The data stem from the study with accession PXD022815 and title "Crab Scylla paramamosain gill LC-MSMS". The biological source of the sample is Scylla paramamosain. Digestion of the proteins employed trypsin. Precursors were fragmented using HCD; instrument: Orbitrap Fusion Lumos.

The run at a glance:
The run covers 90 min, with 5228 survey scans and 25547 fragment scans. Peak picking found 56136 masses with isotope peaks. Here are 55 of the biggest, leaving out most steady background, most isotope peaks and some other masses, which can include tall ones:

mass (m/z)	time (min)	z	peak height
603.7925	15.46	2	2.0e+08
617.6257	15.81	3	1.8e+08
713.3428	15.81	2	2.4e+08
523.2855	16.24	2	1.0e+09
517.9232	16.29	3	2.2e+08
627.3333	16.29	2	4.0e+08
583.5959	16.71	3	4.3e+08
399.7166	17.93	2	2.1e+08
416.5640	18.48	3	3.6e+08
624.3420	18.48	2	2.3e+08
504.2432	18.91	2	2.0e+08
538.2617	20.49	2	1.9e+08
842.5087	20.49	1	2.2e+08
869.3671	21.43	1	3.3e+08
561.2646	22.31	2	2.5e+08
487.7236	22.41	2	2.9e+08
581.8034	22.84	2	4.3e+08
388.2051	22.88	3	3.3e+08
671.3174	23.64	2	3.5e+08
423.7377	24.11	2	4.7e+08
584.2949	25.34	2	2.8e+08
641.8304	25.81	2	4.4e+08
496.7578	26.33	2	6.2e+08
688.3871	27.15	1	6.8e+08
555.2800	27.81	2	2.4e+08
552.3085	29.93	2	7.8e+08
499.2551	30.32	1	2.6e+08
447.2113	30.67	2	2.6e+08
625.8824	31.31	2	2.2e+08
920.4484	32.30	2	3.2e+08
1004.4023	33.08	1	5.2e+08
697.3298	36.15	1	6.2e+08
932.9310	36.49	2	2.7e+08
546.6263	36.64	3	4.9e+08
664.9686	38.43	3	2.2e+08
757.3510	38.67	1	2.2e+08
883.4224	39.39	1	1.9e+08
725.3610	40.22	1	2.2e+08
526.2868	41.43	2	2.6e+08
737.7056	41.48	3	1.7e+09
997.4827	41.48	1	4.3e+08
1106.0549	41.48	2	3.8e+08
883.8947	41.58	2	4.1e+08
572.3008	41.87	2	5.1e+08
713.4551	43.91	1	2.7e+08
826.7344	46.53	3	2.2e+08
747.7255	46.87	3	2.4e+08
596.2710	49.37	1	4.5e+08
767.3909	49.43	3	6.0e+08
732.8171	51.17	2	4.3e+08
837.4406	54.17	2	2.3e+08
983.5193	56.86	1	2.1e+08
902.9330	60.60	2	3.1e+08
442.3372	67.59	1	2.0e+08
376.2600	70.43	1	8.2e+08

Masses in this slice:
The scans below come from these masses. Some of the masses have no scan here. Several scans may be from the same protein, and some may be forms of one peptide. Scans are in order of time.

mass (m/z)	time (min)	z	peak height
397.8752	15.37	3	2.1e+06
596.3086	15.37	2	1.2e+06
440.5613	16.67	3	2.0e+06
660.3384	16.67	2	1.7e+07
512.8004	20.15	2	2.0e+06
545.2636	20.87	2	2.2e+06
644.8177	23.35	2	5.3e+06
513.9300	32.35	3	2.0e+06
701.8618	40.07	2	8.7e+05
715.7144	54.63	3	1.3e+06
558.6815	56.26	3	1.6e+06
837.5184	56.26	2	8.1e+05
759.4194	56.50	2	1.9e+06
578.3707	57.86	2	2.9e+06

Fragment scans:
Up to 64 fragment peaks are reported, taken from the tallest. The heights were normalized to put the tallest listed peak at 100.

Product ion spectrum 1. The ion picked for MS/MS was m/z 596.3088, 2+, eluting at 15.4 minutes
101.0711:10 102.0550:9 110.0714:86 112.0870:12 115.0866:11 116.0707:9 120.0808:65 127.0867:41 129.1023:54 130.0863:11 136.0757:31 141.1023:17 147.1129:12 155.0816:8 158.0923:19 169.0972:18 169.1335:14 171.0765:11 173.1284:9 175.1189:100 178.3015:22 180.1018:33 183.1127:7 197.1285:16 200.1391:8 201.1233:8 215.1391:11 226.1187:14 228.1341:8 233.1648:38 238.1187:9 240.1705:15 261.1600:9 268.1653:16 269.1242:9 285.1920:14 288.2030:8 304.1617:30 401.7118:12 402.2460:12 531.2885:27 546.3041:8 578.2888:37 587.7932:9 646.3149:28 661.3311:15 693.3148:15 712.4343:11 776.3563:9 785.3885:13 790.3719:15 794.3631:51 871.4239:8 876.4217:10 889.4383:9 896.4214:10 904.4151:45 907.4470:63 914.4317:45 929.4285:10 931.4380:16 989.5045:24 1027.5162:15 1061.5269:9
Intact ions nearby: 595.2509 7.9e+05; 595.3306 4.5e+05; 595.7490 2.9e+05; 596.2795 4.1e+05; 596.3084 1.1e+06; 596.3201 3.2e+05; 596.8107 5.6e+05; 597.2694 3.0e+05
Peak labels:
  102.0550 immonium E
  112.0870 immonium R-NH3
  120.0808 immonium F
  158.0923 y1-NH3
  175.1189 y1
  233.1648 a2
  261.1600 b2
  288.2030 y2
  401.7118 y6²⁺
  402.2460 y3
  531.2885 y4
  546.3041 b4
  587.7932 prec-NH3²⁺
  646.3149 y5
  661.3311 b5
  785.3885 y6-NH3
  790.3719 b6
  876.4217 a7
  904.4151 b7
  914.4317 y7-NH3
  1027.5162 y8-NH3
Top candidate: FLERDENIR (99%)

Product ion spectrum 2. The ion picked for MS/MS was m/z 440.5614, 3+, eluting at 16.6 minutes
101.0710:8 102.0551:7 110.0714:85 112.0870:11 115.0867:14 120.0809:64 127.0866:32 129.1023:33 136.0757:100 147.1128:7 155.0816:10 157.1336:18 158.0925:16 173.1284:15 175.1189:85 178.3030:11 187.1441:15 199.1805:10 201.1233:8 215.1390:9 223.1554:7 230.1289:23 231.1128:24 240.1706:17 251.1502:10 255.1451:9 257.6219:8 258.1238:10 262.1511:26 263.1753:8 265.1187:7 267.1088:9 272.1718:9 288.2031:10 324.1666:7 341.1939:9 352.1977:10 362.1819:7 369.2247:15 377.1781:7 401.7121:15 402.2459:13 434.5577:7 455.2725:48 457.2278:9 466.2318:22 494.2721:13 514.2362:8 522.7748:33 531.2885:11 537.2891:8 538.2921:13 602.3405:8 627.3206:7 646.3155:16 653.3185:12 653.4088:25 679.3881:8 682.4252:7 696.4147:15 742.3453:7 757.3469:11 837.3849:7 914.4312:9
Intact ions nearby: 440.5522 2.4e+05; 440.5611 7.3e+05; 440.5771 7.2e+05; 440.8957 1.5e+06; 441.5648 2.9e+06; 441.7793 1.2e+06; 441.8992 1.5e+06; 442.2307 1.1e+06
Relative to scan 1, the neutral mass is about 128.06 Da heavier. Shared peaks include scan 1's y1, y2, y3, y4, y5 and y6²⁺.
Peak labels:
  101.0710 a1
  102.0551 immonium E
  112.0870 immonium R-NH3
  120.0809 immonium F
  158.0925 y1-NH3
  175.1189 y1
  258.1238 b2-H2O
  288.2031 y2
  401.7121 y6²⁺
  402.2459 y3
  434.5577 prec-H2O³⁺
  457.2278 y7-H2O²⁺
  466.2318 y7²⁺
  522.7748 y8²⁺
  531.2885 y4
  646.3155 y5
  914.4312 y7-NH3
Top candidate: QFLERDENIR (99%)

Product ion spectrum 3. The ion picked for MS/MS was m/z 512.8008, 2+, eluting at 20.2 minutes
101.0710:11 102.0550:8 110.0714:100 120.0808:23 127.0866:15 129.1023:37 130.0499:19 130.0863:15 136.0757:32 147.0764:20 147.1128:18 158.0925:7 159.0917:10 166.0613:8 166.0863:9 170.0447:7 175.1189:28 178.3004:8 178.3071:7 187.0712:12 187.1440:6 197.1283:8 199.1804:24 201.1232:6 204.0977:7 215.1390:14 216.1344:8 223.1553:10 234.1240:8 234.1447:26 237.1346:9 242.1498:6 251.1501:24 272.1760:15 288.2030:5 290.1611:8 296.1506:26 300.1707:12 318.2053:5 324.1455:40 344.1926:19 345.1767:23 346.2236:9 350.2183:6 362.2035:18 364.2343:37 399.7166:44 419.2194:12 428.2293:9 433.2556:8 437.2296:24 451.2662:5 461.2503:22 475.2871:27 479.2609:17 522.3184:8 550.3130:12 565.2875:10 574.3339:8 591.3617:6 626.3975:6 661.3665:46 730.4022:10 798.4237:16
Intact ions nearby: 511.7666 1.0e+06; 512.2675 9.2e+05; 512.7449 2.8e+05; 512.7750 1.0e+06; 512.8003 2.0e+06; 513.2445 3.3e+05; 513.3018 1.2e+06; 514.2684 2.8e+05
Peak labels:
  101.0710 immonium Q
  110.0714 immonium H
  129.1023 y1-H2O
  130.0863 y1-NH3
  147.1128 y1
  159.0917 immonium W
  199.1804 a2
  216.1344 y2-H2O
  223.1553 internal-LH-CO
  234.1447 y2
  242.1498 internal-IQ
  251.1501 internal-LH
  272.1760 internal-WI-CO
  296.1506 internal-HW-CO
  300.1707 internal-WI
  324.1455 internal-HW
  344.1926 y3-H2O
  345.1767 y3-NH3
  346.2236 b3-H2O
  362.2035 y3
  364.2343 b3
  399.7166 y6²⁺
  428.2293 internal-WIQ
  437.2296 internal-LHW
  475.2871 y4
  522.3184 a4
  550.3130 b4
  565.2875 internal-HWIQ
  661.3665 y5
  798.4237 y6
Top candidate: LLHWIQSK (99%)

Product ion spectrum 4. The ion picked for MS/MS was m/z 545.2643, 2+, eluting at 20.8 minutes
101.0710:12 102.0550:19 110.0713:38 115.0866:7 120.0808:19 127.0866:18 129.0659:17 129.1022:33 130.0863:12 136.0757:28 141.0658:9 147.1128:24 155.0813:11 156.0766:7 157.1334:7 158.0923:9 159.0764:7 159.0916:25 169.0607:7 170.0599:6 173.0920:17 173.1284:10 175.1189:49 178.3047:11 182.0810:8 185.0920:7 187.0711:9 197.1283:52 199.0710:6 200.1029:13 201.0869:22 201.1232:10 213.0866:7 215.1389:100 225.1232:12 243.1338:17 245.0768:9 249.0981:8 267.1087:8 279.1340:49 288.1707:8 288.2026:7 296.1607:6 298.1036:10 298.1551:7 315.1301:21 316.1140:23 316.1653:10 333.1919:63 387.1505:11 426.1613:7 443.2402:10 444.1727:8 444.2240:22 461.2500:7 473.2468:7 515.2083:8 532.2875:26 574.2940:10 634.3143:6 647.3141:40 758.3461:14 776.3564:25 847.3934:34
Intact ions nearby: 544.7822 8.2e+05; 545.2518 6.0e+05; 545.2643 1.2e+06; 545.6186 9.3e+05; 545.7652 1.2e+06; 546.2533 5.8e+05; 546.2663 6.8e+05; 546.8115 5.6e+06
Peak labels:
  101.0710 immonium Q
  102.0550 a1
  129.1022 y1-H2O
  130.0863 y1-NH3
  147.1128 y1
  159.0764 internal-DA-CO
  159.0916 immonium W
  173.0920 internal-AE-CO
  187.0711 internal-DA
  200.1029 internal-AQ
  201.0869 internal-AE
  215.1389 a2
  225.1232 b2-H2O
  243.1338 b2
  245.0768 internal-ED
  296.1607 b3-H2O
  298.1036 internal-AED-H2O
  315.1301 internal-DAQ
  316.1140 internal-AED
  316.1653 y2-NH3
  333.1919 y2
  387.1505 internal-AEDA
  443.2402 y3-H2O
  444.1727 internal-EDAQ
  444.2240 y3-NH3
  461.2500 y3
  532.2875 y4
  647.3141 y5
  758.3461 y6-H2O
  776.3564 y6
  847.3934 y7
Top candidate: ELAEDAQWK (99%)

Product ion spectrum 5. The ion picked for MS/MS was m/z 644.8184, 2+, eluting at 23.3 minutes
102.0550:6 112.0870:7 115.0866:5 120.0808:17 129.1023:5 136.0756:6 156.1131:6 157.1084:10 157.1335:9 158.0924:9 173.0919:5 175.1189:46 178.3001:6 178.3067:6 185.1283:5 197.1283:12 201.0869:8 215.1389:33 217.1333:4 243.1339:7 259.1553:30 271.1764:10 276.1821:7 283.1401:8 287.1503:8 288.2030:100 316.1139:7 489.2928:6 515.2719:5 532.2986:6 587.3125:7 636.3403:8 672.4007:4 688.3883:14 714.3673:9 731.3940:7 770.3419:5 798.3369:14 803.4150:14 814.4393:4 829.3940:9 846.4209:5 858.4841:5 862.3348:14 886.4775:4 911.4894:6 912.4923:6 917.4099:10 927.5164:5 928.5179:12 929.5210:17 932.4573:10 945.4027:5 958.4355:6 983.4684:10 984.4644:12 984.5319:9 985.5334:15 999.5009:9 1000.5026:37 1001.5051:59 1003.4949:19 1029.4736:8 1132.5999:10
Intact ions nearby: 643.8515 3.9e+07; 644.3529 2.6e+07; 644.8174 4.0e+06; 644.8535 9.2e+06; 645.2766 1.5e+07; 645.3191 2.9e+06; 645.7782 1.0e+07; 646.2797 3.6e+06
Peak labels:
  102.0550 a1
  112.0870 immonium R-NH3
  157.1084 y1-H2O
  158.0924 y1-NH3
  175.1189 y1
  215.1389 a2
  243.1339 b2
  515.2719 y3-NH3
  532.2986 y3
  714.3673 y5-NH3
  731.3940 y5
  829.3940 y6-NH3
  846.4209 y6
  958.4355 y7-NH3
  1029.4736 y8-NH3
Top candidate: ELAEDAQWK(carb)R (45%); else (carb)-ELAEDAQWKR (20%)

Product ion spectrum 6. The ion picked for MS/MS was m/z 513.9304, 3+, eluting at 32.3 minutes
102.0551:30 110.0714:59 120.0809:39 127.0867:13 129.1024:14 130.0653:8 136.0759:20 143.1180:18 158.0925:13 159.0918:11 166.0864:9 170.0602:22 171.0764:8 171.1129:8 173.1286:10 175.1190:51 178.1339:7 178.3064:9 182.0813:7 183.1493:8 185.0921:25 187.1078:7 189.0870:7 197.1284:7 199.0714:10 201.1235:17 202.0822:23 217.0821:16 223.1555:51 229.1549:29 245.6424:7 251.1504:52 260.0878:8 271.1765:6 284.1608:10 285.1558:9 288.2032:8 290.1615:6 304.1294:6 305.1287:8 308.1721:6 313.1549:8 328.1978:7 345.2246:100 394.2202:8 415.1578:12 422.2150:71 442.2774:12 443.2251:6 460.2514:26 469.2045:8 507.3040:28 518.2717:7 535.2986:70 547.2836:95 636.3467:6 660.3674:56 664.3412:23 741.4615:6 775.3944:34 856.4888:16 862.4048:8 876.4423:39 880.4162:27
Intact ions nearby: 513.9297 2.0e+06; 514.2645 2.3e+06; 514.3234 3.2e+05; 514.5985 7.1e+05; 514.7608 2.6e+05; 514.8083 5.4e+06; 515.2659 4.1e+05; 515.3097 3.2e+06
Peak labels:
  102.0551 immonium E
  110.0714 immonium H
  143.1180 internal-IG-CO
  158.0925 y1-NH3
  171.1129 internal-IG
  173.1286 internal-LS-CO
  175.1190 y1
  189.0870 internal-TD-CO
  199.0714 internal-TD-H2O
  201.1235 internal-LS
  217.0821 internal-TD
  223.1555 a2
  251.1504 b2
  260.0878 internal-SDG
  271.1765 y2-NH3
  285.1558 internal-IGN
  288.2032 y2
  290.1615 b3-H2O
  308.1721 b3
  328.1978 y3-NH3
  345.2246 y3
  394.2202 a4
  422.2150 b4
  443.2251 y4-NH3
  460.2514 y4
  507.3040 a5
  518.2717 b5-NH3
  535.2986 b5
  547.2836 y5
  636.3467 a6
  660.3674 y6
  664.3412 b6
  775.3944 y7
  862.4048 b8-H2O
  876.4423 y8
  880.4162 b8
Top candidate: HIGNLETDLSDGLR (99%)

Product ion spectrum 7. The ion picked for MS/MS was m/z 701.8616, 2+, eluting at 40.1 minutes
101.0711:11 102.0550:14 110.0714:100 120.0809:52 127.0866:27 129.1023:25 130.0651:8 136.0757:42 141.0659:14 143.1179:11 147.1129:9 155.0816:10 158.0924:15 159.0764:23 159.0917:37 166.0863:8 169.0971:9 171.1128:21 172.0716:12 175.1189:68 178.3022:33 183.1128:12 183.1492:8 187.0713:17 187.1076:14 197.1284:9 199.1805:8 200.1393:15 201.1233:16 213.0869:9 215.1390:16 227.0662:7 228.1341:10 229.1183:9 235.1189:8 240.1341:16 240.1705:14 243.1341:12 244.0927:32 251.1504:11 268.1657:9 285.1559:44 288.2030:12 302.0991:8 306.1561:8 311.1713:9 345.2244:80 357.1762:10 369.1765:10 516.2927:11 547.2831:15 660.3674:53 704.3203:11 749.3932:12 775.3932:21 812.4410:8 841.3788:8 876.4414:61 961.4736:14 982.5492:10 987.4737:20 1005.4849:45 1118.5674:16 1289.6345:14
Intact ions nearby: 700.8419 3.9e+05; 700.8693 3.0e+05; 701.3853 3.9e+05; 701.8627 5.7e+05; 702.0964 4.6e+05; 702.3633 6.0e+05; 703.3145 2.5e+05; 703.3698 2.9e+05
Compared with scan 6, the neutral mass is about 137.06 Da lighter. Recurring here: that scan's y1, y2, y3, y5, y6, y7 and y8. Moved by the same mass: that scan's b3 to 171.1128 (b2 here), b4 to 285.1559 (b3 here).
Peak labels:
  102.0550 immonium E
  143.1179 a2
  158.0924 y1-NH3
  171.1128 b2
  175.1189 y1
  285.1559 b3
  288.2030 y2
  345.2244 y3
  357.1762 internal-NLE
  547.2831 y5
  660.3674 y6
  775.3932 y7
  876.4414 y8
  987.4737 y9-H2O
  1005.4849 y9
  1118.5674 y10
  1289.6345 y12
Top candidate: IGNLETDLSDGLR (99%)

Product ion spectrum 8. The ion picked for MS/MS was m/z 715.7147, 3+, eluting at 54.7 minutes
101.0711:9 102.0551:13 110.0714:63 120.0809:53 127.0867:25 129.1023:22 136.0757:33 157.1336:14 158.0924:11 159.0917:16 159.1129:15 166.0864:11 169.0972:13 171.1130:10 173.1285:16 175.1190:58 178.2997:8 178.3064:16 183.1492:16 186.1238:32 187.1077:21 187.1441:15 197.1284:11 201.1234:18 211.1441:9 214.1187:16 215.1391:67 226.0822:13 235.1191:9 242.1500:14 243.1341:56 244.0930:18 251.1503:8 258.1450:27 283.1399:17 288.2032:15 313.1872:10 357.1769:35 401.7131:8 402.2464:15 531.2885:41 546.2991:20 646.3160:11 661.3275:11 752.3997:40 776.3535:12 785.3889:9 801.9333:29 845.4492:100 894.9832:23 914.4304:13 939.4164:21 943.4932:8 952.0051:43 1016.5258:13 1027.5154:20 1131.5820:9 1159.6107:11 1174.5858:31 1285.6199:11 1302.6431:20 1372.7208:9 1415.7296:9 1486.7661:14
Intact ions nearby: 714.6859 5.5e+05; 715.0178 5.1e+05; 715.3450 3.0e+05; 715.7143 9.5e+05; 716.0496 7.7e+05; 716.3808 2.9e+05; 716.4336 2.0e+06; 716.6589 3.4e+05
Relative to scan 2, this peptide measures about 825.46 Da heavier. The peaks in common include that scan's y1, y2, y3, y4, y5 and y6²⁺.
Peak labels:
  101.0711 immonium Q
  102.0551 immonium E
  120.0809 immonium F
  158.0924 y1-NH3
  159.1129 internal-VS-CO
  169.0972 internal-VS-H2O
  171.1130 internal-VA
  175.1190 y1
  186.1238 internal-NV-CO
  187.1077 internal-VS
  214.1187 internal-NV
  215.1391 a2
  226.0822 internal-EN-H2O
  242.1500 internal-LQ
  243.1341 b2
  244.0930 internal-EN
  258.1450 internal-SVA
  288.2032 y2
  313.1872 internal-ALQ
  357.1769 b3
  401.7131 y6²⁺
  402.2464 y3
  531.2885 y4
  646.3160 y5
  752.3997 y12²⁺
  785.3889 y6-NH3
  801.9333 y13²⁺
  845.4492 y14²⁺
  894.9832 y15²⁺
  914.4304 y7-NH3
  943.4932 y16-NH3²⁺
  952.0051 y16²⁺
  1016.5258 y17²⁺
  1027.5154 y8-NH3
  1174.5858 y9-NH3
  1302.6431 y10-NH3
  1415.7296 y11-NH3
  1486.7661 y12-NH3
Top candidate: LENVSVALQFLERDENIR (99%)

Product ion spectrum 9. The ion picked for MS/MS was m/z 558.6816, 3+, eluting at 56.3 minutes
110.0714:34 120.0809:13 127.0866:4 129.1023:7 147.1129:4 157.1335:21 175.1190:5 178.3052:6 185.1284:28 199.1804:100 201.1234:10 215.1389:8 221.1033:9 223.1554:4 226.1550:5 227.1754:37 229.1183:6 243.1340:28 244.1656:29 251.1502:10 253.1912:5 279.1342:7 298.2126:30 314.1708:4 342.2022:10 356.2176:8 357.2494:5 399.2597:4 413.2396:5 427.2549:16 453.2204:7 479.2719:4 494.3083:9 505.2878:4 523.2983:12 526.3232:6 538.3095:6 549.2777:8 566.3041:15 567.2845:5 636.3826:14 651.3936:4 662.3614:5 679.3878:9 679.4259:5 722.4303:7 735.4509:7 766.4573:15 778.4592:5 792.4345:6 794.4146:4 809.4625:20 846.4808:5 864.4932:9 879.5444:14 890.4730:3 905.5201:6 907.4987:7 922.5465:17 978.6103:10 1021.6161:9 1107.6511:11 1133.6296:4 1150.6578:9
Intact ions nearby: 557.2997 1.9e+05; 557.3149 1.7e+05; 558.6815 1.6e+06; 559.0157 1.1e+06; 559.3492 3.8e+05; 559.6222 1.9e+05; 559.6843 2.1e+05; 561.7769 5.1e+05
Peak labels:
  110.0714 immonium H
  129.1023 y1-H2O
  147.1129 y1
  157.1335 internal-IA-CO
  185.1284 internal-IA
  199.1804 a2
  201.1234 internal-LS
  215.1389 internal-IE-CO
  223.1554 internal-HL-CO
  226.1550 y2-H2O
  227.1754 b2
  229.1183 internal-EV
  243.1340 internal-IE
  244.1656 y2
  251.1502 internal-HL
  298.2126 b3
  342.2022 internal-IEV
  356.2176 internal-LIE
  357.2494 y3
  427.2549 internal-ALIE
  453.2204 internal-SGK(carb)H
  479.2719 internal-GK(carb)HL
  494.3083 y4
  722.4303 y6
  792.4345 y7-NH3
  809.4625 y7
  905.5201 y8-NH3
  922.5465 y8
  1021.6161 y9
  1133.6296 y10-NH3
  1150.6578 y10
Top candidate: LIALIEVLSGK(carb)HLPK (85%)

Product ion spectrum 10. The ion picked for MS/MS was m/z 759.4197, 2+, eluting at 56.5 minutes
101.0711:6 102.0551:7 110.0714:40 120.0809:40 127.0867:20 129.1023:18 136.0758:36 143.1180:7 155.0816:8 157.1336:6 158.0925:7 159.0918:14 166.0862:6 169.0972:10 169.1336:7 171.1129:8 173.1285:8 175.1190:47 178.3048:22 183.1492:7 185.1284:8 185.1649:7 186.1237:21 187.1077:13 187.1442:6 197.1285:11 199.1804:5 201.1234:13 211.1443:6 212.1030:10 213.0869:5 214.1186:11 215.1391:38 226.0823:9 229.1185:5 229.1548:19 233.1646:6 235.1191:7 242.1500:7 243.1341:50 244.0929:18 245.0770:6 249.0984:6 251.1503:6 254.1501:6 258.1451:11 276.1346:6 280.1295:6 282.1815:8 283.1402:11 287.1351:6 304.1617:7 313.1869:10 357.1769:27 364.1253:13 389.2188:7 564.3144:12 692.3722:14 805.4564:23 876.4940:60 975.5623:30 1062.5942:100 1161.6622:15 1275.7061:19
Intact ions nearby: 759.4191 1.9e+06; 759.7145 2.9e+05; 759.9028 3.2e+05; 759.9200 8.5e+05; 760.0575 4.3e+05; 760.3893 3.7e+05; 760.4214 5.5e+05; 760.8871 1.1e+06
Compared with scan 8, the neutral mass is about 627.30 Da lighter. The peaks in common include that scan's b2, b3 and y1.
Peak labels:
  101.0711 immonium Q
  102.0551 immonium E
  120.0809 immonium F
  143.1180 internal-VA-CO
  157.1336 internal-AL-CO
  158.0925 y1-NH3
  169.0972 internal-VS-H2O
  171.1129 internal-VA
  175.1190 y1
  185.1284 internal-AL
  186.1237 internal-NV-CO
  187.1077 internal-VS
  214.1186 internal-NV
  215.1391 a2
  226.0823 internal-EN-H2O
  242.1500 internal-LQ
  243.1341 b2
  244.0929 internal-EN
  258.1451 internal-SVA
  276.1346 internal-QF
  287.1351 y2-NH3
  304.1617 y2
  313.1869 internal-ALQ
  357.1769 b3
  389.2188 internal-LQF
  564.3144 y4
  692.3722 y5
  805.4564 y6
  876.4940 y7
  975.5623 y8
  1062.5942 y9
  1161.6622 y10
  1275.7061 y11
Top candidate: LENVSVALQFLER (99%)

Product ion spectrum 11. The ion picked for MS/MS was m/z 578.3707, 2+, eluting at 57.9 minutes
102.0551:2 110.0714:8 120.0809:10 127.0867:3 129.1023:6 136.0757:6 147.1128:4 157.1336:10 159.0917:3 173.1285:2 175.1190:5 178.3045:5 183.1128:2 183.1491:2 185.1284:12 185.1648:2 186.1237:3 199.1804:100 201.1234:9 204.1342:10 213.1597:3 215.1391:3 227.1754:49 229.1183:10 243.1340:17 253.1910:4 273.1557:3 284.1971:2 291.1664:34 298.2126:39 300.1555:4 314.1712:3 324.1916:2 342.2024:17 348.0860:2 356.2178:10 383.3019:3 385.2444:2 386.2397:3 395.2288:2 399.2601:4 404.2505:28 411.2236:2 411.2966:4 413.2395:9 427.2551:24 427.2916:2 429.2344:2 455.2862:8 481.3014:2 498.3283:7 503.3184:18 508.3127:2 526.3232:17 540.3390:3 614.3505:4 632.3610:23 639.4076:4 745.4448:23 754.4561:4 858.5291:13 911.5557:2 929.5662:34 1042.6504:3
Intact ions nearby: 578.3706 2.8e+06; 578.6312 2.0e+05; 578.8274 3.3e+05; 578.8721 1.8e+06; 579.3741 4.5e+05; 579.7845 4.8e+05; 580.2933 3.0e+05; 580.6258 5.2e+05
Relative to scan 9, the neutral mass is about 518.30 Da lighter. The peaks in common include that scan's b2, b3 and y1. Moved by the same mass: that scan's y6 to 204.1342 (y2 here), y7 to 291.1664 (y3 here), y8 to 404.2505 (y4 here), y9 to 503.3184 (y5 here), y10 to 632.3610 (y6 here).
Peak labels:
  102.0551 immonium E
  129.1023 y1-H2O
  147.1128 y1
  157.1336 internal-IA-CO
  173.1285 internal-LS-CO
  183.1128 internal-LS-H2O
  185.1284 internal-IA
  185.1648 internal-VL-CO
  186.1237 y2-H2O
  199.1804 a2
  201.1234 internal-LS
  204.1342 y2
  213.1597 internal-VL
  215.1391 internal-IE-CO
  227.1754 b2
  229.1183 internal-EV
  243.1340 internal-IE
  273.1557 y3-H2O
  291.1664 y3
  298.2126 b3
  324.1916 internal-IEV-H2O
  342.2024 internal-IEV
  356.2178 internal-LIE
  383.3019 a4
  386.2397 y4-H2O
  404.2505 y4
  411.2966 b4
  427.2551 internal-ALIE
  429.2344 internal-EVLS
  455.2862 internal-LIEV
  503.3184 y5
  614.3505 y6-H2O
  632.3610 y6
  745.4448 y7
  858.5291 y8
  911.5557 y9-H2O
  929.5662 y9
  1042.6504 y10
Top candidate: LIALIEVLSGK (99%)

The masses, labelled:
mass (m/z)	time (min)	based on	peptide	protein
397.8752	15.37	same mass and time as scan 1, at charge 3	FLERDENIR	Calponin-homology (CH) domain-containing protein (A0AAW0TUK1)
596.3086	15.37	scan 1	FLERDENIR	Calponin-homology (CH) domain-containing protein (A0AAW0TUK1)
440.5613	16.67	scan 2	QFLERDENIR	Calponin-homology (CH) domain-containing protein (A0AAW0TUK1)
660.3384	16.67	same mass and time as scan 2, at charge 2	QFLERDENIR	Calponin-homology (CH) domain-containing protein (A0AAW0TUK1)
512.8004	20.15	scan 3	LLHWIQSK	Calponin-homology (CH) domain-containing protein (A0AAW0TUK1)
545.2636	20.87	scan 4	ELAEDAQWK	Calponin-homology (CH) domain-containing protein (A0AAW0TUK1)
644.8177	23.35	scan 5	ELAEDAQWK(carb)R (only a guess)	Calponin-homology (CH) domain-containing protein (A0AAW0TUK1), if the peptide is right
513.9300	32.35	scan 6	HIGNLETDLSDGLR	Calponin-homology (CH) domain-containing protein (A0AAW0TUK1)
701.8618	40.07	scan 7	IGNLETDLSDGLR	Calponin-homology (CH) domain-containing protein (A0AAW0TUK1)
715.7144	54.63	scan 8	LENVSVALQFLERDENIR	Calponin-homology (CH) domain-containing protein (A0AAW0TUK1)
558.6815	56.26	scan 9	LIALIEVLSGK(carb)HLPK	Calponin-homology (CH) domain-containing protein (A0AAW0TUK1)
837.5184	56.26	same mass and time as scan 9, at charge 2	LIALIEVLSGK(carb)HLPK	Calponin-homology (CH) domain-containing protein (A0AAW0TUK1)
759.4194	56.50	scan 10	LENVSVALQFLER	Calponin-homology (CH) domain-containing protein (A0AAW0TUK1)
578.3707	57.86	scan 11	LIALIEVLSGK	Calponin-homology (CH) domain-containing protein (A0AAW0TUK1)

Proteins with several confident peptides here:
- Scans 1, 2, 3, 4, 6, 7, 8, 9, 10 and 11: 10 peptides of Calponin-homology (CH) domain-containing protein (O3P69_012876, A0AAW0TUK1). These scans cover residues 25-33, 54-82, 94-111 and 166-173 of its 1153 residues. Scan 5 may belong here too.